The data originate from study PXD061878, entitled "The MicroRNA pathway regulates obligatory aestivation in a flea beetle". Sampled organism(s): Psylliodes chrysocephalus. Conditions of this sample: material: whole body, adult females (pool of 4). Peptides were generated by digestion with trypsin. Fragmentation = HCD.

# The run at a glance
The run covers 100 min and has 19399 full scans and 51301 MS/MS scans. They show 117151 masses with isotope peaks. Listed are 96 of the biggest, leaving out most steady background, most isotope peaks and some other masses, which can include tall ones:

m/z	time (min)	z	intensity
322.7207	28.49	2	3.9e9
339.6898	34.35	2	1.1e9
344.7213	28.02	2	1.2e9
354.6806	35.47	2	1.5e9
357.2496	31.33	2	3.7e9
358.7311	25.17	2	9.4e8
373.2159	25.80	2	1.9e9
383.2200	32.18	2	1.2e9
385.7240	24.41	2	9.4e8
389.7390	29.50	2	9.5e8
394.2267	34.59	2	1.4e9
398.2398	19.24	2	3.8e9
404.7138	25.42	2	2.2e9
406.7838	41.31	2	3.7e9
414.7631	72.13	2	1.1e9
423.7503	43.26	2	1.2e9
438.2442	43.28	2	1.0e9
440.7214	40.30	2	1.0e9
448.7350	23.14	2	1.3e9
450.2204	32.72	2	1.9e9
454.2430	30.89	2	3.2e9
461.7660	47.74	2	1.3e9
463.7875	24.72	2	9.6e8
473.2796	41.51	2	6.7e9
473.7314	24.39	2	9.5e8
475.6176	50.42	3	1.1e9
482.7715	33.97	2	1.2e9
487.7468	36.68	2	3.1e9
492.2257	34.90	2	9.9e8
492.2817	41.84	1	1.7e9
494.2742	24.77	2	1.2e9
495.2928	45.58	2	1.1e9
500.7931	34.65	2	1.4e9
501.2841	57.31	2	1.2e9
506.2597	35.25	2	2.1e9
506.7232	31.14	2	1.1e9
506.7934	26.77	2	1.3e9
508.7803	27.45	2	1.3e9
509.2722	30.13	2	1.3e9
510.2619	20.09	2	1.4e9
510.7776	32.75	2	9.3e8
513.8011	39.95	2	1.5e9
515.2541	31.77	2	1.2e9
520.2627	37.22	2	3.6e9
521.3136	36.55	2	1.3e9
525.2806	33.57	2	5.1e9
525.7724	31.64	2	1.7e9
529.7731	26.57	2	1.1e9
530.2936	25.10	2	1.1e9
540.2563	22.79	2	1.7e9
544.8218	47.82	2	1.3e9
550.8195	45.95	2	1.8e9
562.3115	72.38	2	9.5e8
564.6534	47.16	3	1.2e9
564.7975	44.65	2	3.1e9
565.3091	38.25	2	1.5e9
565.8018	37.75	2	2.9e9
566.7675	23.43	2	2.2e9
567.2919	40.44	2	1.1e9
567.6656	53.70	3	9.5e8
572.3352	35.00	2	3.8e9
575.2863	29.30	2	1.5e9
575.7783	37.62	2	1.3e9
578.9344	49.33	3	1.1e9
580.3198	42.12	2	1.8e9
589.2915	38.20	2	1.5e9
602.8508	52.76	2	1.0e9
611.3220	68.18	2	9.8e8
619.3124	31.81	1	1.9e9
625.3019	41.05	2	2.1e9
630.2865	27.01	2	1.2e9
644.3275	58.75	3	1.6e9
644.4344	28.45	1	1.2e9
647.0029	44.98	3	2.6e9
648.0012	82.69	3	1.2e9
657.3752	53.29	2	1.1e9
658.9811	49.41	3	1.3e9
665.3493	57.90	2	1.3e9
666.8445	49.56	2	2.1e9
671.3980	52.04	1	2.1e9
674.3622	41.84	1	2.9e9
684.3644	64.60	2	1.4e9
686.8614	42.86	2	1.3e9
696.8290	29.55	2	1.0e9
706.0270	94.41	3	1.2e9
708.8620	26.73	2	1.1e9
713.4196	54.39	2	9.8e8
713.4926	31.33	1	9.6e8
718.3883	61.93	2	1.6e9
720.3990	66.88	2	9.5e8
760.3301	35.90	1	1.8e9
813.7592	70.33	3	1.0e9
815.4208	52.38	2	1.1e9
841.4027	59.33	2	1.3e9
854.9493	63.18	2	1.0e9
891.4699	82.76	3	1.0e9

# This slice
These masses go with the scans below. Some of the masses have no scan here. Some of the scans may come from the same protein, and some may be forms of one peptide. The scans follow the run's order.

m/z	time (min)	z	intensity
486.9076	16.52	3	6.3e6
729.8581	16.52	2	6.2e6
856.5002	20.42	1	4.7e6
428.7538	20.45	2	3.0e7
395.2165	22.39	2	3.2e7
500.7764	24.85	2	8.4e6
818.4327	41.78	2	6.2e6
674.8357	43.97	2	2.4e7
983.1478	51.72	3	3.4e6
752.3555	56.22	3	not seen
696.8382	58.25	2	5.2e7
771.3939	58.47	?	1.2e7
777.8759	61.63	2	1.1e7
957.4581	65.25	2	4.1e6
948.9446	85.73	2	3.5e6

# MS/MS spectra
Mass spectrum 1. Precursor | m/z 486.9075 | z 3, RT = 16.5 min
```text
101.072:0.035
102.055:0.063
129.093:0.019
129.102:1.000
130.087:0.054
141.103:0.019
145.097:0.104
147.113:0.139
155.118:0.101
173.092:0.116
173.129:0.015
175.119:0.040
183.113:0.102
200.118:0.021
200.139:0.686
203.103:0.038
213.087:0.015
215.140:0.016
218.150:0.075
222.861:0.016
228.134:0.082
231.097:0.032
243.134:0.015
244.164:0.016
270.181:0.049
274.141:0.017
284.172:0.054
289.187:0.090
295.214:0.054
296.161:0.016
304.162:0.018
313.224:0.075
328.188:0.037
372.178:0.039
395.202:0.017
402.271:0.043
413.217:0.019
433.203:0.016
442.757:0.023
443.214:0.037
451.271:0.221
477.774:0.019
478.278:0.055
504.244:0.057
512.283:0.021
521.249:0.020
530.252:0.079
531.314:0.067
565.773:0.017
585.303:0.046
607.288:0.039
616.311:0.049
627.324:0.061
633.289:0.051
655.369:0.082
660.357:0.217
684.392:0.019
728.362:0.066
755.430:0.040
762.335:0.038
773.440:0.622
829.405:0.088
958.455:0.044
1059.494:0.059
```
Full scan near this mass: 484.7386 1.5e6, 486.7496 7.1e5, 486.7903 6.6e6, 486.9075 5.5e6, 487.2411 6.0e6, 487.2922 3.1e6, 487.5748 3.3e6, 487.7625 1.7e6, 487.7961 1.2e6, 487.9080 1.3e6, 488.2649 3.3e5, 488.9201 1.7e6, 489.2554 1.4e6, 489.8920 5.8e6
Potential peptides:
1. NITATETTDVEHK (prob. 99%)
Marked peaks:
```text
101.072:0.035 (unknown)
102.055:0.063 (imm(E))
129.093:0.019 (unknown)
129.102:1.000 (y(1)-H2O)
130.087:0.054 (y(1)-NH3)
141.103:0.019 (unknown)
145.097:0.104 (unknown)
147.113:0.139 (y(1))
155.118:0.101 (unknown)
173.092:0.116 (unknown)
173.129:0.015 (unknown)
175.119:0.040 (unknown)
183.113:0.102 (unknown)
200.118:0.021 (unknown)
200.139:0.686 (a(2))
203.103:0.038 (unknown)
213.087:0.015 (unknown)
215.140:0.016 (unknown)
218.150:0.075 (unknown)
222.861:0.016 (unknown)
228.134:0.082 (b(2))
231.097:0.032 (unknown)
243.134:0.015 (unknown)
244.164:0.016 (unknown)
270.181:0.049 (unknown)
274.141:0.017 (int(TAT))
284.172:0.054 (y(2))
289.187:0.090 (unknown)
295.214:0.054 (unknown)
296.161:0.016 (unknown)
304.162:0.018 (unknown)
313.224:0.075 (unknown)
328.188:0.037 (unknown)
372.178:0.039 (unknown)
395.202:0.017 (y(3)-H2O)
402.271:0.043 (unknown)
413.217:0.019 (y(3))
433.203:0.016 (unknown)
442.757:0.023 (unknown)
443.214:0.037 (unknown)
451.271:0.221 (unknown)
477.774:0.019 (unknown)
478.278:0.055 (unknown)
504.244:0.057 (unknown)
512.283:0.021 (y(4))
521.249:0.020 (y(9)-H2O^2)
530.252:0.079 (y(9)^2)
531.314:0.067 (unknown)
565.773:0.017 (y(10)^2)
585.303:0.046 (unknown)
607.288:0.039 (y(11)-H2O^2)
616.311:0.049 (unknown)
627.324:0.061 (unknown)
633.289:0.051 (unknown)
655.369:0.082 (unknown)
660.357:0.217 (unknown)
684.392:0.019 (unknown)
728.362:0.066 (y(6))
755.430:0.040 (unknown)
762.335:0.038 (unknown)
773.440:0.622 (unknown)
829.405:0.088 (y(7))
958.455:0.044 (y(8))
1059.494:0.059 (y(9))
```
Likely co-fragmented peptide: AKLEEIAAK (2+), giving y(2) at 218.15, y(3) at 289.19, b(3) at 313.22, y(4) at 402.27, y(5) at 531.31, y(6) at 660.36, b(6) at 684.39, b(7) at 755.43, y(7) at 773.44

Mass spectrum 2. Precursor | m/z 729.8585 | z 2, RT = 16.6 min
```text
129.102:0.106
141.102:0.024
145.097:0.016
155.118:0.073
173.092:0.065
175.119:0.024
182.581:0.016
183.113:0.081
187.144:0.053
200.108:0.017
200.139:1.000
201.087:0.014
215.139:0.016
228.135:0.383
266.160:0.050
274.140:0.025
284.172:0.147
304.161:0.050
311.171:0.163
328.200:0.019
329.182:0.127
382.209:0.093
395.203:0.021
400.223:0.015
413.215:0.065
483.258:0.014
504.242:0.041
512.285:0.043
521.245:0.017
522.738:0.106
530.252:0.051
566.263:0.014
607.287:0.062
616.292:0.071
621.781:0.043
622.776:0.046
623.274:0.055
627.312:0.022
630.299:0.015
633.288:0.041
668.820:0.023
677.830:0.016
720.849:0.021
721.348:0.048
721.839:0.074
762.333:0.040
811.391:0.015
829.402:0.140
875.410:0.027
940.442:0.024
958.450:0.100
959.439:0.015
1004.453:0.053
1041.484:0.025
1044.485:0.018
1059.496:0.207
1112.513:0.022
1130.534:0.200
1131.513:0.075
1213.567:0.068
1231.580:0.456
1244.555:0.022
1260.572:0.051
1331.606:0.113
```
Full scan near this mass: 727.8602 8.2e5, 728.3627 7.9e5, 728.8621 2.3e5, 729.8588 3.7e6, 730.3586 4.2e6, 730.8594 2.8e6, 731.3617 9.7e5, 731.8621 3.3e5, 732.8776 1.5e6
Same neutral mass as scan 1, in a different charge state and at about the same time. The peaks in common include scan 1's b(2), y(2), y(3), y(4), y(7), y(8), y(9) and y(9)^2.
Potential peptides:
1. NITATETTDVEHK (prob. 99%)
Marked peaks:
```text
129.102:0.106 (y(1)-H2O)
141.102:0.024 (unknown)
145.097:0.016 (int(TA-CO))
155.118:0.073 (unknown)
173.092:0.065 (int(TA))
175.119:0.024 (unknown)
182.581:0.016 (unknown)
183.113:0.081 (unknown)
187.144:0.053 (int(IT-CO))
200.108:0.017 (unknown)
200.139:1.000 (a(2))
201.087:0.014 (unknown)
215.139:0.016 (int(IT))
228.135:0.383 (b(2))
266.160:0.050 (y(2)-H2O)
274.140:0.025 (int(TAT))
284.172:0.147 (y(2))
304.161:0.050 (unknown)
311.171:0.163 (b(3)-H2O)
328.200:0.019 (unknown)
329.182:0.127 (b(3))
382.209:0.093 (b(4)-H2O)
395.203:0.021 (y(3)-H2O)
400.223:0.015 (b(4))
413.215:0.065 (y(3))
483.258:0.014 (b(5)-H2O)
504.242:0.041 (unknown)
512.285:0.043 (y(4))
521.245:0.017 (y(9)-H2O^2)
522.738:0.106 (unknown)
530.252:0.051 (y(9)^2)
566.263:0.014 (unknown)
607.287:0.062 (y(11)-H2O^2)
616.292:0.071 (y(11)^2)
621.781:0.043 (unknown)
622.776:0.046 (unknown)
623.274:0.055 (unknown)
627.312:0.022 (y(5))
630.299:0.015 (unknown)
633.288:0.041 (unknown)
668.820:0.023 (unknown)
677.830:0.016 (unknown)
720.849:0.021 (parent-H2O^2)
721.348:0.048 (parent-NH3^2)
721.839:0.074 (unknown)
762.333:0.040 (unknown)
811.391:0.015 (y(7)-H2O)
829.402:0.140 (y(7))
875.410:0.027 (unknown)
940.442:0.024 (y(8)-H2O)
958.450:0.100 (y(8))
959.439:0.015 (unknown)
1004.453:0.053 (unknown)
1041.484:0.025 (y(9)-H2O)
1044.485:0.018 (unknown)
1059.496:0.207 (y(9))
1112.513:0.022 (y(10)-H2O)
1130.534:0.200 (y(10))
1131.513:0.075 (unknown)
1213.567:0.068 (y(11)-H2O)
1231.580:0.456 (y(11))
1244.555:0.022 (unknown)
1260.572:0.051 (unknown)
1331.606:0.113 (unknown)
```

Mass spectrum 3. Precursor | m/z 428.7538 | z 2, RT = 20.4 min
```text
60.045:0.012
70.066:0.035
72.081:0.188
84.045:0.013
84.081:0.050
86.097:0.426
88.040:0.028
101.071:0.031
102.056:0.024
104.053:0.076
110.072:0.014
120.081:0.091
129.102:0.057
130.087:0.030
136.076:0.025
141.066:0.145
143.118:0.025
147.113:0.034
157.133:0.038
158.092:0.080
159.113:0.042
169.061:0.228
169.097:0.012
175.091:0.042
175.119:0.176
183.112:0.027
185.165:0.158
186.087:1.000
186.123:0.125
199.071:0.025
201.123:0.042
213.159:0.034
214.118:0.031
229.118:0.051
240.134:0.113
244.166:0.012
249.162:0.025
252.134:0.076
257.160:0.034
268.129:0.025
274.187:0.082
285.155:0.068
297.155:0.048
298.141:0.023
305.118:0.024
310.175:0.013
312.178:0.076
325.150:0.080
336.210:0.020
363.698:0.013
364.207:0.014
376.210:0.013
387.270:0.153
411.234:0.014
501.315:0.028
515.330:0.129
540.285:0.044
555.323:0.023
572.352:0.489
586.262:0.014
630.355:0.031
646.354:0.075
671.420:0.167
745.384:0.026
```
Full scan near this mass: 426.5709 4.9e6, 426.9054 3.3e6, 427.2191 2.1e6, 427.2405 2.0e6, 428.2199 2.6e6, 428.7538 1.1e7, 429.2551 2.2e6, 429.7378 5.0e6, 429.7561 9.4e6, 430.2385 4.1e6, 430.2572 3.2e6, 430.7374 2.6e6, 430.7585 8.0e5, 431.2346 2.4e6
Potential peptides:
1. ANVGQLVR (prob. 99%)
Marked peaks:
```text
60.045:0.012 (unknown)
70.066:0.035 (unknown)
72.081:0.188 (imm(V))
84.045:0.013 (imm(Q-NH3))
84.081:0.050 (unknown)
86.097:0.426 (imm(L/I))
88.040:0.028 (unknown)
101.071:0.031 (imm(Q))
102.056:0.024 (unknown)
104.053:0.076 (unknown)
110.072:0.014 (unknown)
120.081:0.091 (unknown)
129.102:0.057 (unknown)
130.087:0.030 (unknown)
136.076:0.025 (unknown)
141.066:0.145 (unknown)
143.118:0.025 (unknown)
147.113:0.034 (unknown)
157.133:0.038 (unknown)
158.092:0.080 (a(2))
159.113:0.042 (unknown)
169.061:0.228 (b(2)-NH3)
169.097:0.012 (unknown)
175.091:0.042 (unknown)
175.119:0.176 (y(1))
183.112:0.027 (unknown)
185.165:0.158 (int(LV-CO))
186.087:1.000 (b(2))
186.123:0.125 (int(NV-CO))
199.071:0.025 (unknown)
201.123:0.042 (unknown)
213.159:0.034 (int(LV))
214.118:0.031 (int(NV))
229.118:0.051 (unknown)
240.134:0.113 (unknown)
244.166:0.012 (unknown)
249.162:0.025 (unknown)
252.134:0.076 (unknown)
257.160:0.034 (a(3))
268.129:0.025 (b(3)-NH3)
274.187:0.082 (y(2))
285.155:0.068 (b(3))
297.155:0.048 (unknown)
298.141:0.023 (unknown)
305.118:0.024 (unknown)
310.175:0.013 (unknown)
312.178:0.076 (unknown)
325.150:0.080 (b(4)-NH3)
336.210:0.020 (y(6)^2)
363.698:0.013 (unknown)
364.207:0.014 (unknown)
376.210:0.013 (unknown)
387.270:0.153 (y(3))
411.234:0.014 (unknown)
501.315:0.028 (unknown)
515.330:0.129 (y(4))
540.285:0.044 (unknown)
555.323:0.023 (y(5)-NH3)
572.352:0.489 (y(5))
586.262:0.014 (unknown)
630.355:0.031 (unknown)
646.354:0.075 (unknown)
671.420:0.167 (y(6))
745.384:0.026 (unknown)
```

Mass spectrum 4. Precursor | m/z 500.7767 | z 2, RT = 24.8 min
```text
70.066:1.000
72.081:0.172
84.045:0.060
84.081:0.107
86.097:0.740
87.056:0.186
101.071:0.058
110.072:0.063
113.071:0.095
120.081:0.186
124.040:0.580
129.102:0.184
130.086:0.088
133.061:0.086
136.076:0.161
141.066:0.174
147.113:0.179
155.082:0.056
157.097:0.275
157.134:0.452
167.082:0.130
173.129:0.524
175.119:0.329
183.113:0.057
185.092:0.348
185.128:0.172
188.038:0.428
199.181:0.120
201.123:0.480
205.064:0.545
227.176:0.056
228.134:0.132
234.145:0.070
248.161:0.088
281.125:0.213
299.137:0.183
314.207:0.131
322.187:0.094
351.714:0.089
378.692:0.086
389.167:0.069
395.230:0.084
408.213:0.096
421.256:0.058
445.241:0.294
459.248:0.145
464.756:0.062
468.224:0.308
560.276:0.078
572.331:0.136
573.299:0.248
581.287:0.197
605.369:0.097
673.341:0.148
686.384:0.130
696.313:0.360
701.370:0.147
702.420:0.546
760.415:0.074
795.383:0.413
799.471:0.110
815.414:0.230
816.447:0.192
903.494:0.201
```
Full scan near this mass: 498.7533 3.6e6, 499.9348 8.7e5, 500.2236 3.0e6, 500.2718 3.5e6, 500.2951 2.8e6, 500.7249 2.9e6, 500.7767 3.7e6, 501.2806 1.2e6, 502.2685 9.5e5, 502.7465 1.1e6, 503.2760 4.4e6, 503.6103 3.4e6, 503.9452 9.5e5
Potential peptides:
1. PSNPPIFTK (prob. 99%)
Marked peaks:
```text
70.066:1.000 (imm(P))
72.081:0.172 (unknown)
84.045:0.060 (unknown)
84.081:0.107 (imm(K-NH3))
86.097:0.740 (imm(L/I))
87.056:0.186 (imm(N))
101.071:0.058 (unknown)
110.072:0.063 (unknown)
113.071:0.095 (unknown)
120.081:0.186 (imm(F))
124.040:0.580 (unknown)
129.102:0.184 (y(1)-H2O)
130.086:0.088 (y(1)-NH3)
133.061:0.086 (unknown)
136.076:0.161 (unknown)
141.066:0.174 (unknown)
147.113:0.179 (y(1))
155.082:0.056 (unknown)
157.097:0.275 (a(2))
157.134:0.452 (unknown)
167.082:0.130 (b(2)-H2O)
173.129:0.524 (unknown)
175.119:0.329 (unknown)
183.113:0.057 (unknown)
185.092:0.348 (b(2))
185.128:0.172 (unknown)
188.038:0.428 (unknown)
199.181:0.120 (unknown)
201.123:0.480 (unknown)
205.064:0.545 (unknown)
227.176:0.056 (unknown)
228.134:0.132 (unknown)
234.145:0.070 (unknown)
248.161:0.088 (y(2))
281.125:0.213 (b(3)-H2O)
299.137:0.183 (b(3))
314.207:0.131 (unknown)
322.187:0.094 (unknown)
351.714:0.089 (y(6)^2)
378.692:0.086 (unknown)
389.167:0.069 (unknown)
395.230:0.084 (y(3))
408.213:0.096 (unknown)
421.256:0.058 (unknown)
445.241:0.294 (unknown)
459.248:0.145 (unknown)
464.756:0.062 (unknown)
468.224:0.308 (unknown)
560.276:0.078 (unknown)
572.331:0.136 (unknown)
573.299:0.248 (unknown)
581.287:0.197 (unknown)
605.369:0.097 (y(5))
673.341:0.148 (unknown)
686.384:0.130 (unknown)
696.313:0.360 (unknown)
701.370:0.147 (unknown)
702.420:0.546 (y(6))
760.415:0.074 (unknown)
795.383:0.413 (unknown)
799.471:0.110 (unknown)
815.414:0.230 (unknown)
816.447:0.192 (unknown)
903.494:0.201 (y(8))
```

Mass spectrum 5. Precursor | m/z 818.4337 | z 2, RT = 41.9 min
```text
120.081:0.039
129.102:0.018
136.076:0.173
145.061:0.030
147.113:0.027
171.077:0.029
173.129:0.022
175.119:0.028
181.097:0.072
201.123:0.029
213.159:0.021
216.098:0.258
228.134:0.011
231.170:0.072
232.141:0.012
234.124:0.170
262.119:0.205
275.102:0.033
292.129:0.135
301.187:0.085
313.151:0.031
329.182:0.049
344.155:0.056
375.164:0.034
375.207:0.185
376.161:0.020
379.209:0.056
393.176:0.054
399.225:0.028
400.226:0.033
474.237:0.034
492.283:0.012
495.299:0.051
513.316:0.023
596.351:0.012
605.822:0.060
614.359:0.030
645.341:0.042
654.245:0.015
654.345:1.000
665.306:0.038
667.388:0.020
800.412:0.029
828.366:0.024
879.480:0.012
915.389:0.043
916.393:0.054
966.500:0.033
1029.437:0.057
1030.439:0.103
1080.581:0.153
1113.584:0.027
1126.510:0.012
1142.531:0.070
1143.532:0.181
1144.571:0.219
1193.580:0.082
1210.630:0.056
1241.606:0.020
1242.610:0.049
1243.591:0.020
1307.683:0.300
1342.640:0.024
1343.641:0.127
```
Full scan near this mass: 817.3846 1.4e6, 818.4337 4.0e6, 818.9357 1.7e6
Potential peptides:
1. SGAIPPSFTTTIQSTK (prob. 90%)
Marked peaks:
```text
120.081:0.039 (imm(F))
129.102:0.018 (y(1)-H2O)
136.076:0.173 (unknown)
145.061:0.030 (b(2))
147.113:0.027 (y(1))
171.077:0.029 (unknown)
173.129:0.022 (unknown)
175.119:0.028 (unknown)
181.097:0.072 (unknown)
201.123:0.029 (unknown)
213.159:0.021 (unknown)
216.098:0.258 (b(3))
228.134:0.011 (unknown)
231.170:0.072 (unknown)
232.141:0.012 (unknown)
234.124:0.170 (unknown)
262.119:0.205 (unknown)
275.102:0.033 (unknown)
292.129:0.135 (unknown)
301.187:0.085 (a(4))
313.151:0.031 (unknown)
329.182:0.049 (b(4))
344.155:0.056 (unknown)
375.164:0.034 (unknown)
375.207:0.185 (unknown)
376.161:0.020 (unknown)
379.209:0.056 (unknown)
393.176:0.054 (unknown)
399.225:0.028 (unknown)
400.226:0.033 (unknown)
474.237:0.034 (unknown)
492.283:0.012 (unknown)
495.299:0.051 (unknown)
513.316:0.023 (unknown)
596.351:0.012 (unknown)
605.822:0.060 (y(11)^2)
614.359:0.030 (unknown)
645.341:0.042 (y(12)-H2O^2)
654.245:0.015 (unknown)
654.345:1.000 (y(12)^2)
665.306:0.038 (unknown)
667.388:0.020 (unknown)
800.412:0.029 (unknown)
828.366:0.024 (unknown)
879.480:0.012 (y(8))
915.389:0.043 (unknown)
916.393:0.054 (unknown)
966.500:0.033 (unknown)
1029.437:0.057 (unknown)
1030.439:0.103 (unknown)
1080.581:0.153 (unknown)
1113.584:0.027 (y(10))
1126.510:0.012 (unknown)
1142.531:0.070 (unknown)
1143.532:0.181 (unknown)
1144.571:0.219 (unknown)
1193.580:0.082 (unknown)
1210.630:0.056 (y(11))
1241.606:0.020 (unknown)
1242.610:0.049 (unknown)
1243.591:0.020 (unknown)
1307.683:0.300 (y(12))
1342.640:0.024 (unknown)
1343.641:0.127 (unknown)
```
Likely co-fragmented peptide: YQTVLNSYGNDFGR (2+), giving y(1) at 175.12, y(2) at 232.14, b(2) at 292.13, y(3) at 379.21, b(3) at 393.18, y(6) at 665.31, y(7) at 828.37, y(9) at 1029.44, y(10) at 1142.53, y(12) at 1342.64

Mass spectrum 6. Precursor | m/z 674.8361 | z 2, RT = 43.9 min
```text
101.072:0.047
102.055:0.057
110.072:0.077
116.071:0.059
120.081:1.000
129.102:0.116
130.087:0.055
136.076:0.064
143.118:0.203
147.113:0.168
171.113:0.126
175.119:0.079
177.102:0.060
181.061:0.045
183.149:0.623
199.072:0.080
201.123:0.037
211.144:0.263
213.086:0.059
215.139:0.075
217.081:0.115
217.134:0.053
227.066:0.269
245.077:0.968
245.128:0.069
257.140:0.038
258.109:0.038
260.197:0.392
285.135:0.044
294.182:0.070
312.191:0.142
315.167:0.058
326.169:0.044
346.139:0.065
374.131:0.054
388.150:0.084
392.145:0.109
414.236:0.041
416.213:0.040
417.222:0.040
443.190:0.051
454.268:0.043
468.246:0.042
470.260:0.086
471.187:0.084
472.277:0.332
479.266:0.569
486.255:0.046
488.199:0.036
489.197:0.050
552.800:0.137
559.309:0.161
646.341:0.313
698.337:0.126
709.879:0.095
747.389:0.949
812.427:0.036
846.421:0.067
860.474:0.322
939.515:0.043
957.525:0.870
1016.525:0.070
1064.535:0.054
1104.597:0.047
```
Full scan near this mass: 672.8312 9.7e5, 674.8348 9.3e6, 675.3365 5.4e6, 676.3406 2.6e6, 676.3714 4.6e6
Potential peptides:
1. EDFPITSSPDLK (prob. 99%)
Marked peaks:
```text
101.072:0.047 (unknown)
102.055:0.057 (a(1))
110.072:0.077 (unknown)
116.071:0.059 (unknown)
120.081:1.000 (imm(F))
129.102:0.116 (y(1)-H2O)
130.087:0.055 (y(1)-NH3)
136.076:0.064 (unknown)
143.118:0.203 (unknown)
147.113:0.168 (y(1))
171.113:0.126 (unknown)
175.119:0.079 (unknown)
177.102:0.060 (unknown)
181.061:0.045 (unknown)
183.149:0.623 (int(PI-CO))
199.072:0.080 (unknown)
201.123:0.037 (unknown)
211.144:0.263 (int(PI))
213.086:0.059 (int(PD))
215.139:0.075 (int(IT))
217.081:0.115 (a(2))
217.134:0.053 (int(FP-CO))
227.066:0.269 (b(2)-H2O)
245.077:0.968 (b(2))
245.128:0.069 (int(FP))
257.140:0.038 (unknown)
258.109:0.038 (unknown)
260.197:0.392 (y(2))
285.135:0.044 (unknown)
294.182:0.070 (int(PIT-H2O))
312.191:0.142 (int(PIT))
315.167:0.058 (unknown)
326.169:0.044 (int(PDL))
346.139:0.065 (unknown)
374.131:0.054 (b(3)-H2O)
388.150:0.084 (unknown)
392.145:0.109 (b(3))
414.236:0.041 (unknown)
416.213:0.040 (unknown)
417.222:0.040 (unknown)
443.190:0.051 (unknown)
454.268:0.043 (y(4)-H2O)
468.246:0.042 (unknown)
470.260:0.086 (y(9)-H2O^2)
471.187:0.084 (b(4)-H2O)
472.277:0.332 (y(4))
479.266:0.569 (y(9)^2)
486.255:0.046 (int(PITSS))
488.199:0.036 (unknown)
489.197:0.050 (b(4))
552.800:0.137 (y(10)^2)
559.309:0.161 (y(5))
646.341:0.313 (y(6))
698.337:0.126 (unknown)
709.879:0.095 (unknown)
747.389:0.949 (y(7))
812.427:0.036 (unknown)
846.421:0.067 (unknown)
860.474:0.322 (y(8))
939.515:0.043 (y(9)-H2O)
957.525:0.870 (y(9))
1016.525:0.070 (unknown)
1064.535:0.054 (unknown)
1104.597:0.047 (y(10))
```

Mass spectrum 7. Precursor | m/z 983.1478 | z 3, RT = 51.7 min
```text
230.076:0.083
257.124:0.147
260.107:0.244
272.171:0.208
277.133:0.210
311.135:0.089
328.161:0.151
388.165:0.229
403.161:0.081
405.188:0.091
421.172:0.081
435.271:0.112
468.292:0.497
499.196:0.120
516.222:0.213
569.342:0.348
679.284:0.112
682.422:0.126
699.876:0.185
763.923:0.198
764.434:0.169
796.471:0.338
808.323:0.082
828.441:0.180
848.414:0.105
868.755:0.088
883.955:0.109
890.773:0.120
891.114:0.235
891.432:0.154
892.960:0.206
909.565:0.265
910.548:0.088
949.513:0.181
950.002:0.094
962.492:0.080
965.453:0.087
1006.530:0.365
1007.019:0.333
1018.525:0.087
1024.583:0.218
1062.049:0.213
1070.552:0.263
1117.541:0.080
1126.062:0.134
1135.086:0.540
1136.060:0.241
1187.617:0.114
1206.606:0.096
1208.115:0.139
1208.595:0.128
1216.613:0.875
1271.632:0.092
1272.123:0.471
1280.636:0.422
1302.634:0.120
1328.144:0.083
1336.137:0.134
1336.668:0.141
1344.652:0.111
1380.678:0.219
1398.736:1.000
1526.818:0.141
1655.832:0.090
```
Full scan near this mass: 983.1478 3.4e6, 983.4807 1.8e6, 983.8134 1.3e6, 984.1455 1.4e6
Potential peptides:
1. GMAQQYEQNLEEKPNYDINLTPVPR (prob. 99%)
Marked peaks:
```text
230.076:0.083 (unknown)
257.124:0.147 (int(QQ))
260.107:0.244 (b(3))
272.171:0.208 (y(2))
277.133:0.210 (unknown)
311.135:0.089 (unknown)
328.161:0.151 (int(AQQ))
388.165:0.229 (b(4))
403.161:0.081 (int(QYE-H2O))
405.188:0.091 (unknown)
421.172:0.081 (int(QYE))
435.271:0.112 (unknown)
468.292:0.497 (y(4))
499.196:0.120 (b(5)-NH3)
516.222:0.213 (b(5))
569.342:0.348 (y(5))
679.284:0.112 (b(6))
682.422:0.126 (y(6))
699.876:0.185 (y(12)^2)
763.923:0.198 (y(13)^2)
764.434:0.169 (unknown)
796.471:0.338 (y(7))
808.323:0.082 (b(7))
828.441:0.180 (y(14)^2)
848.414:0.105 (unknown)
868.755:0.088 (unknown)
883.955:0.109 (y(15)-H2O^2)
890.773:0.120 (unknown)
891.114:0.235 (unknown)
891.432:0.154 (unknown)
892.960:0.206 (y(15)^2)
909.565:0.265 (y(8))
910.548:0.088 (unknown)
949.513:0.181 (y(16)^2)
950.002:0.094 (unknown)
962.492:0.080 (unknown)
965.453:0.087 (unknown)
1006.530:0.365 (y(17)^2)
1007.019:0.333 (unknown)
1018.525:0.087 (unknown)
1024.583:0.218 (y(9))
1062.049:0.213 (y(18)-NH3^2)
1070.552:0.263 (y(18)^2)
1117.541:0.080 (unknown)
1126.062:0.134 (y(19)-H2O^2)
1135.086:0.540 (y(19)^2)
1136.060:0.241 (unknown)
1187.617:0.114 (unknown)
1206.606:0.096 (unknown)
1208.115:0.139 (y(20)-NH3^2)
1208.595:0.128 (unknown)
1216.613:0.875 (y(20)^2)
1271.632:0.092 (y(21)-H2O^2)
1272.123:0.471 (y(21)-NH3^2)
1280.636:0.422 (y(21)^2)
1302.634:0.120 (unknown)
1328.144:0.083 (unknown)
1336.137:0.134 (y(22)-NH3^2)
1336.668:0.141 (unknown)
1344.652:0.111 (y(22)^2)
1380.678:0.219 (unknown)
1398.736:1.000 (y(12))
1526.818:0.141 (y(13))
1655.832:0.090 (unknown)
```

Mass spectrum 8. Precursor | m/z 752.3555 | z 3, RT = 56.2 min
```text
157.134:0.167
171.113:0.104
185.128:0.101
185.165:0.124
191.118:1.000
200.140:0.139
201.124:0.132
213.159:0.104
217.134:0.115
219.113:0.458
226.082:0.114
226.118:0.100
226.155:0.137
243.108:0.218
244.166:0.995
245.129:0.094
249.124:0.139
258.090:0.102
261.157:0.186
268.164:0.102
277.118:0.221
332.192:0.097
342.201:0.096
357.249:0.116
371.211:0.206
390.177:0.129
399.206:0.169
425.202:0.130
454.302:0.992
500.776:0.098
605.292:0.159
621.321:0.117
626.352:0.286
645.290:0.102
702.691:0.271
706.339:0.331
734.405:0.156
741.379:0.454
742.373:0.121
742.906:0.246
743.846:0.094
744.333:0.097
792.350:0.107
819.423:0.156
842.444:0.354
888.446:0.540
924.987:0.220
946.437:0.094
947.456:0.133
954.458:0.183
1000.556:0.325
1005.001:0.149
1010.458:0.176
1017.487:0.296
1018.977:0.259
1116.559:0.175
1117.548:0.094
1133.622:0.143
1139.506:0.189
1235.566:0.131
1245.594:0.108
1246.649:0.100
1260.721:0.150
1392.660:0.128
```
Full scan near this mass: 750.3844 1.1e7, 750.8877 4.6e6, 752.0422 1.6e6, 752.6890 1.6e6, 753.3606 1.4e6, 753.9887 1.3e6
Potential peptides:
1. AFENDSAKFEVEFDGDPLPK (prob. 99%)
Marked peaks:
```text
157.134:0.167 (unknown)
171.113:0.104 (unknown)
185.128:0.101 (unknown)
185.165:0.124 (unknown)
191.118:1.000 (a(2))
200.140:0.139 (int(AK))
201.124:0.132 (unknown)
213.159:0.104 (unknown)
217.134:0.115 (unknown)
219.113:0.458 (b(2))
226.082:0.114 (unknown)
226.118:0.100 (unknown)
226.155:0.137 (y(2)-H2O)
243.108:0.218 (unknown)
244.166:0.995 (y(2))
245.129:0.094 (unknown)
249.124:0.139 (int(FE-CO))
258.090:0.102 (unknown)
261.157:0.186 (unknown)
268.164:0.102 (unknown)
277.118:0.221 (int(FE))
332.192:0.097 (unknown)
342.201:0.096 (unknown)
357.249:0.116 (y(3))
371.211:0.206 (unknown)
390.177:0.129 (unknown)
399.206:0.169 (unknown)
425.202:0.130 (unknown)
454.302:0.992 (y(4))
500.776:0.098 (unknown)
605.292:0.159 (unknown)
621.321:0.117 (unknown)
626.352:0.286 (y(6))
645.290:0.102 (unknown)
702.691:0.271 (unknown)
706.339:0.331 (unknown)
734.405:0.156 (unknown)
741.379:0.454 (y(7))
742.373:0.121 (unknown)
742.906:0.246 (unknown)
743.846:0.094 (unknown)
744.333:0.097 (unknown)
792.350:0.107 (unknown)
819.423:0.156 (unknown)
842.444:0.354 (unknown)
888.446:0.540 (y(8))
924.987:0.220 (unknown)
946.437:0.094 (unknown)
947.456:0.133 (unknown)
954.458:0.183 (y(17)^2)
1000.556:0.325 (unknown)
1005.001:0.149 (unknown)
1010.458:0.176 (b(9))
1017.487:0.296 (y(9))
1018.977:0.259 (y(18)^2)
1116.559:0.175 (y(10))
1117.548:0.094 (unknown)
1133.622:0.143 (unknown)
1139.506:0.189 (b(10))
1235.566:0.131 (unknown)
1245.594:0.108 (y(11))
1246.649:0.100 (unknown)
1260.721:0.150 (unknown)
1392.660:0.128 (y(12))
```

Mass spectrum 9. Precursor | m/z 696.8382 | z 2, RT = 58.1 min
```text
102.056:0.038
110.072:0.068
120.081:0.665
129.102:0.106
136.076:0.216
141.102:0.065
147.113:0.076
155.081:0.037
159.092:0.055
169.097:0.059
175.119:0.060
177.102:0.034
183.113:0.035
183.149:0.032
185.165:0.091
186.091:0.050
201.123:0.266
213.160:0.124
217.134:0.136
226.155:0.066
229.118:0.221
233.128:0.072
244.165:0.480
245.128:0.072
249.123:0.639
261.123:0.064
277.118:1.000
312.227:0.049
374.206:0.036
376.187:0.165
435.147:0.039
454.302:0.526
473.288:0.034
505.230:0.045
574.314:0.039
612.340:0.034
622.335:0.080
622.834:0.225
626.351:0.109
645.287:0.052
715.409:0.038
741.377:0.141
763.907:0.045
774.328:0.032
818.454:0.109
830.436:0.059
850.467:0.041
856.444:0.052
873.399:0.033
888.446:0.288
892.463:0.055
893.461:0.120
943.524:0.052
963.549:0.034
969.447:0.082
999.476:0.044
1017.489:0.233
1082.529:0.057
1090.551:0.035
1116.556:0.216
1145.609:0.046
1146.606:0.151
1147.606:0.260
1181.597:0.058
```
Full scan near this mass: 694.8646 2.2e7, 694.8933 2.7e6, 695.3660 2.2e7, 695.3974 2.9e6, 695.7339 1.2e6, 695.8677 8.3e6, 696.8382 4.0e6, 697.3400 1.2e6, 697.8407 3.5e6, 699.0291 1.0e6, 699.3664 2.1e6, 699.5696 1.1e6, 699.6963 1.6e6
Against scan 8, the neutral mass is about 862.38 Da lighter. Shared peaks include scan 8's y(2), y(4), y(6), y(7), y(8), y(9) and y(10). Shifted by that mass: scan 8's b(10) to 277.12 (b(2) here).
Potential peptides:
1. FEVEFDGDPLPK (prob. 99%)
Marked peaks:
```text
102.056:0.038 (imm(E))
110.072:0.068 (unknown)
120.081:0.665 (imm(F))
129.102:0.106 (y(1)-H2O)
136.076:0.216 (unknown)
141.102:0.065 (unknown)
147.113:0.076 (y(1))
155.081:0.037 (unknown)
159.092:0.055 (unknown)
169.097:0.059 (unknown)
175.119:0.060 (unknown)
177.102:0.034 (unknown)
183.113:0.035 (unknown)
183.149:0.032 (unknown)
185.165:0.091 (unknown)
186.091:0.050 (unknown)
201.123:0.266 (int(EV-CO))
213.160:0.124 (unknown)
217.134:0.136 (unknown)
226.155:0.066 (y(2)-H2O)
229.118:0.221 (int(EV))
233.128:0.072 (unknown)
244.165:0.480 (y(2))
245.128:0.072 (unknown)
249.123:0.639 (a(2))
261.123:0.064 (unknown)
277.118:1.000 (b(2))
312.227:0.049 (unknown)
374.206:0.036 (unknown)
376.187:0.165 (b(3))
435.147:0.039 (int(FDGD))
454.302:0.526 (y(4))
473.288:0.034 (unknown)
505.230:0.045 (b(4))
574.314:0.039 (unknown)
612.340:0.034 (unknown)
622.335:0.080 (unknown)
622.834:0.225 (unknown)
626.351:0.109 (y(6))
645.287:0.052 (unknown)
715.409:0.038 (unknown)
741.377:0.141 (y(7))
763.907:0.045 (unknown)
774.328:0.032 (unknown)
818.454:0.109 (unknown)
830.436:0.059 (unknown)
850.467:0.041 (unknown)
856.444:0.052 (unknown)
873.399:0.033 (unknown)
888.446:0.288 (y(8))
892.463:0.055 (unknown)
893.461:0.120 (unknown)
943.524:0.052 (unknown)
963.549:0.034 (unknown)
969.447:0.082 (unknown)
999.476:0.044 (y(9)-H2O)
1017.489:0.233 (y(9))
1082.529:0.057 (unknown)
1090.551:0.035 (unknown)
1116.556:0.216 (y(10))
1145.609:0.046 (unknown)
1146.606:0.151 (unknown)
1147.606:0.260 (unknown)
1181.597:0.058 (unknown)
```

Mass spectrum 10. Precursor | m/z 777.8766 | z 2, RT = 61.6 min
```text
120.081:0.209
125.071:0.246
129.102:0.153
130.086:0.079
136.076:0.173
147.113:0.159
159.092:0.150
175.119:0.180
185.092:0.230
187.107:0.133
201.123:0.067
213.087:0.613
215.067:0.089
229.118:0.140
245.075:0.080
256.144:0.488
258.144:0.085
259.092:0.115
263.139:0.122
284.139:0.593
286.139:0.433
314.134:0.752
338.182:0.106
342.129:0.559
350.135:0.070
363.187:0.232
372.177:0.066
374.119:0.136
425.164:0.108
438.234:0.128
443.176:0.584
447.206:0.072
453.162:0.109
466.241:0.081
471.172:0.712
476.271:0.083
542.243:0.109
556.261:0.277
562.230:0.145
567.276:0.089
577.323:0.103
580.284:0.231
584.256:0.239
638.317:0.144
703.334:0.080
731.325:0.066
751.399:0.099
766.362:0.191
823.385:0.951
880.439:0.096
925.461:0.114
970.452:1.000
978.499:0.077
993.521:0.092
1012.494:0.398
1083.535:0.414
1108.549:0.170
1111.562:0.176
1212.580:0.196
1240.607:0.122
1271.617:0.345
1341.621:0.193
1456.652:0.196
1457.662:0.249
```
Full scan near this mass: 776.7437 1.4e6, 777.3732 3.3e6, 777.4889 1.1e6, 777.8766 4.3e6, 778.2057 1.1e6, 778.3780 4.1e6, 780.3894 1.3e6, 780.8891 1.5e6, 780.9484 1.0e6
Potential peptides:
1. PWYDLELAEYQK (prob. 99%)
Marked peaks:
```text
120.081:0.209 (unknown)
125.071:0.246 (unknown)
129.102:0.153 (y(1)-H2O)
130.086:0.079 (y(1)-NH3)
136.076:0.173 (imm(Y))
147.113:0.159 (y(1))
159.092:0.150 (imm(W))
175.119:0.180 (unknown)
185.092:0.230 (unknown)
187.107:0.133 (unknown)
201.123:0.067 (unknown)
213.087:0.613 (unknown)
215.067:0.089 (unknown)
229.118:0.140 (unknown)
245.075:0.080 (unknown)
256.144:0.488 (a(2))
258.144:0.085 (y(2)-NH3)
259.092:0.115 (unknown)
263.139:0.122 (unknown)
284.139:0.593 (b(2))
286.139:0.433 (unknown)
314.134:0.752 (unknown)
338.182:0.106 (unknown)
342.129:0.559 (unknown)
350.135:0.070 (unknown)
363.187:0.232 (unknown)
372.177:0.066 (unknown)
374.119:0.136 (unknown)
425.164:0.108 (unknown)
438.234:0.128 (y(3))
443.176:0.584 (unknown)
447.206:0.072 (b(3))
453.162:0.109 (unknown)
466.241:0.081 (unknown)
471.172:0.712 (unknown)
476.271:0.083 (unknown)
542.243:0.109 (unknown)
556.261:0.277 (unknown)
562.230:0.145 (b(4))
567.276:0.089 (y(4))
577.323:0.103 (unknown)
580.284:0.231 (unknown)
584.256:0.239 (unknown)
638.317:0.144 (y(5))
703.334:0.080 (unknown)
731.325:0.066 (unknown)
751.399:0.099 (y(6))
766.362:0.191 (unknown)
823.385:0.951 (unknown)
880.439:0.096 (y(7))
925.461:0.114 (unknown)
970.452:1.000 (unknown)
978.499:0.077 (unknown)
993.521:0.092 (y(8))
1012.494:0.398 (unknown)
1083.535:0.414 (unknown)
1108.549:0.170 (y(9))
1111.562:0.176 (unknown)
1212.580:0.196 (unknown)
1240.607:0.122 (unknown)
1271.617:0.345 (y(10))
1341.621:0.193 (unknown)
1456.652:0.196 (unknown)
1457.662:0.249 (unknown)
```

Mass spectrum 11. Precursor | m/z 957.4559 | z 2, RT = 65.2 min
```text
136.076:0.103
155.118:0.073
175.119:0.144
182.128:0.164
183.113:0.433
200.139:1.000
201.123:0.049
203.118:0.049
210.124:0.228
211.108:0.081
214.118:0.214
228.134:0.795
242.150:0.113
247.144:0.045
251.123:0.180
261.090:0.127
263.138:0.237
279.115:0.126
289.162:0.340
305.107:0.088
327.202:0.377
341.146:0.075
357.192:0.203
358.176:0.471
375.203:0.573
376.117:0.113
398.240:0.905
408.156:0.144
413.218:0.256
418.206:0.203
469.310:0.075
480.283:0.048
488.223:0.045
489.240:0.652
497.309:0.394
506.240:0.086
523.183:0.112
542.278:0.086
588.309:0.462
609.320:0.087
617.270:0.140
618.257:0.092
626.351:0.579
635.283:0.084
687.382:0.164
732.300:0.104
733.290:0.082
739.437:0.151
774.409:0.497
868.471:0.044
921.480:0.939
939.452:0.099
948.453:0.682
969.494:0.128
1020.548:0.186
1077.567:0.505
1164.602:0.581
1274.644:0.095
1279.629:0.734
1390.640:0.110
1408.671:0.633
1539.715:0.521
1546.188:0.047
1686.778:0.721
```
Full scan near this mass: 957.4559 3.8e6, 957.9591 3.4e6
Potential peptides:
1. QVFMEDSGVFSVVAENR (prob. 99%)
Marked peaks:
```text
136.076:0.103 (unknown)
155.118:0.073 (unknown)
175.119:0.144 (y(1))
182.128:0.164 (unknown)
183.113:0.433 (unknown)
200.139:1.000 (a(2))
201.123:0.049 (unknown)
203.118:0.049 (unknown)
210.124:0.228 (b(2)-H2O)
211.108:0.081 (b(2)-NH3)
214.118:0.214 (unknown)
228.134:0.795 (b(2))
242.150:0.113 (unknown)
247.144:0.045 (int(VF))
251.123:0.180 (int(FM-CO))
261.090:0.127 (int(ME))
263.138:0.237 (unknown)
279.115:0.126 (int(FM))
289.162:0.340 (y(2))
305.107:0.088 (unknown)
327.202:0.377 (unknown)
341.146:0.075 (unknown)
357.192:0.203 (b(3)-H2O)
358.176:0.471 (b(3)-NH3)
375.203:0.573 (b(3))
376.117:0.113 (int(MED))
398.240:0.905 (unknown)
408.156:0.144 (int(FME))
413.218:0.256 (unknown)
418.206:0.203 (y(3))
469.310:0.075 (unknown)
480.283:0.048 (unknown)
488.223:0.045 (unknown)
489.240:0.652 (y(4))
497.309:0.394 (unknown)
506.240:0.086 (b(4))
523.183:0.112 (int(FMED))
542.278:0.086 (unknown)
588.309:0.462 (y(5))
609.320:0.087 (unknown)
617.270:0.140 (b(5)-H2O)
618.257:0.092 (b(5)-NH3)
626.351:0.579 (unknown)
635.283:0.084 (b(5))
687.382:0.164 (y(6))
732.300:0.104 (b(6)-H2O)
733.290:0.082 (b(6)-NH3)
739.437:0.151 (unknown)
774.409:0.497 (y(7))
868.471:0.044 (unknown)
921.480:0.939 (y(8))
939.452:0.099 (unknown)
948.453:0.682 (parent-H2O^2)
969.494:0.128 (unknown)
1020.548:0.186 (y(9))
1077.567:0.505 (y(10))
1164.602:0.581 (y(11))
1274.644:0.095 (unknown)
1279.629:0.734 (y(12))
1390.640:0.110 (unknown)
1408.671:0.633 (y(13))
1539.715:0.521 (y(14))
1546.188:0.047 (unknown)
1686.778:0.721 (y(15))
```

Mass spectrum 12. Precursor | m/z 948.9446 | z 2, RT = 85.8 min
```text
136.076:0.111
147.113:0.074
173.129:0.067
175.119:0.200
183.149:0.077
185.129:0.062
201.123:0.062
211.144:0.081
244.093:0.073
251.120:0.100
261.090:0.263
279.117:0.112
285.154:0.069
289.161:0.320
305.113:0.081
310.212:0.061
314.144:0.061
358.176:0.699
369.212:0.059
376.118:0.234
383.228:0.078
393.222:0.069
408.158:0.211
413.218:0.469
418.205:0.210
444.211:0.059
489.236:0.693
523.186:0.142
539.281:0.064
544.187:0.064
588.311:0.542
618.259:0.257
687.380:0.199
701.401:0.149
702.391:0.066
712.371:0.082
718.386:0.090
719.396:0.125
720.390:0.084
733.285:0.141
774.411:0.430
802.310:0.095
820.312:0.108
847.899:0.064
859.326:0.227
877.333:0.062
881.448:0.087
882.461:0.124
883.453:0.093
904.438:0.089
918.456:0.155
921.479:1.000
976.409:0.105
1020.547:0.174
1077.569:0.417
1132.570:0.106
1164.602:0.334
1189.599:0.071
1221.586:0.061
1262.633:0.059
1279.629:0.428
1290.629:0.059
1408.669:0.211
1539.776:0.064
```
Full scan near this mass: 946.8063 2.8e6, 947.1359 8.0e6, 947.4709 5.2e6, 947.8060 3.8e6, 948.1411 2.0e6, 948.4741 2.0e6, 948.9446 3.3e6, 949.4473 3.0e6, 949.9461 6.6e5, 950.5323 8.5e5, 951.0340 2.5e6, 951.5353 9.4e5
Compared with scan 11, this peptide measures about 17.02 Da lighter. Shared peaks include that scan's y(5), y(6), y(7), y(8), y(9), y(10), y(11) and y(12). Shifted by that mass: that scan's b(3) to 358.18, b(5) to 618.26.
Potential peptides:
1. [Gln->pyro-Glu]-QVFMEDSGVFSVVAENR (prob. 99%)
Marked peaks:
```text
136.076:0.111 (unknown)
147.113:0.074 (unknown)
173.129:0.067 (unknown)
175.119:0.200 (y(1))
183.149:0.077 (unknown)
185.129:0.062 (unknown)
201.123:0.062 (unknown)
211.144:0.081 (unknown)
244.093:0.073 (int(EN))
251.120:0.100 (int(FM-CO))
261.090:0.263 (int(ME))
279.117:0.112 (int(FM))
285.154:0.069 (unknown)
289.161:0.320 (y(2))
305.113:0.081 (unknown)
310.212:0.061 (unknown)
314.144:0.061 (unknown)
358.176:0.699 (b(3))
369.212:0.059 (unknown)
376.118:0.234 (int(MED))
383.228:0.078 (unknown)
393.222:0.069 (unknown)
408.158:0.211 (int(FME))
413.218:0.469 (unknown)
418.205:0.210 (y(3))
444.211:0.059 (unknown)
489.236:0.693 (unknown)
523.186:0.142 (int(FMED))
539.281:0.064 (unknown)
544.187:0.064 (unknown)
588.311:0.542 (y(5))
618.259:0.257 (b(5))
687.380:0.199 (y(6))
701.401:0.149 (unknown)
702.391:0.066 (unknown)
712.371:0.082 (unknown)
718.386:0.090 (unknown)
719.396:0.125 (unknown)
720.390:0.084 (unknown)
733.285:0.141 (b(6))
774.411:0.430 (y(7))
802.310:0.095 (b(7)-H2O)
820.312:0.108 (b(7))
847.899:0.064 (unknown)
859.326:0.227 (b(8)-H2O)
877.333:0.062 (b(8))
881.448:0.087 (unknown)
882.461:0.124 (unknown)
883.453:0.093 (unknown)
904.438:0.089 (unknown)
918.456:0.155 (unknown)
921.479:1.000 (y(8))
976.409:0.105 (b(9))
1020.547:0.174 (y(9))
1077.569:0.417 (y(10))
1132.570:0.106 (unknown)
1164.602:0.334 (y(11))
1189.599:0.071 (unknown)
1221.586:0.061 (unknown)
1262.633:0.059 (unknown)
1279.629:0.428 (y(12))
1290.629:0.059 (unknown)
1408.669:0.211 (unknown)
1539.776:0.064 (unknown)
```

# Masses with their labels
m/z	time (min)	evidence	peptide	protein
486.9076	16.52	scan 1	NITATETTDVEHK	Titin (A0A9P0D1M7)
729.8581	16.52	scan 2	NITATETTDVEHK	Titin (A0A9P0D1M7)
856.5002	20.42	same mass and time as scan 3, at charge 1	ANVGQLVR	Titin (A0A9P0D1M7)
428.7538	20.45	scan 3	ANVGQLVR	Titin (A0A9P0D1M7)
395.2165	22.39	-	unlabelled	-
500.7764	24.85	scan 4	PSNPPIFTK	Titin (A0A9P0D1M7)
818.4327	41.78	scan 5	SGAIPPSFTTTIQSTK	Titin (A0A9P0D1M7)
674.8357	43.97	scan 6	EDFPITSSPDLK	Titin (A0A9P0D1M7)
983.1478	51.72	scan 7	GMAQQYEQNLEEKPNYDINLTPVPR	Titin (A0A9P0D1M7)
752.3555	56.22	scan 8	AFENDSAKFEVEFDGDPLPK	Titin (A0A9P0D1M7)
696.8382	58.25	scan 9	FEVEFDGDPLPK	Titin (A0A9P0D1M7)
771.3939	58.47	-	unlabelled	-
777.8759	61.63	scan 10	PWYDLELAEYQK	Titin (A0A9P0D1M7)
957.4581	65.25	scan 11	QVFMEDSGVFSVVAENR	Titin (A0A9P0D1M7)
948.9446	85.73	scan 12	[Gln->pyro-Glu]-QVFMEDSGVFSVVAENR	Titin (A0A9P0D1M7)

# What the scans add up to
- Scans 1, 2, 3, 4, 5, 6, 7, 8, 9, 10, 11 and 12: 10 peptides of Titin (PSYICH_LOCUS13344, A0A9P0D1M7). These scans cover residues 4177-4188, 4282-4306, 4384-4396, 4410-4418, 4425-4444, 4450-4461, 4475-4491 and 4512-4535 of its 4818 residues.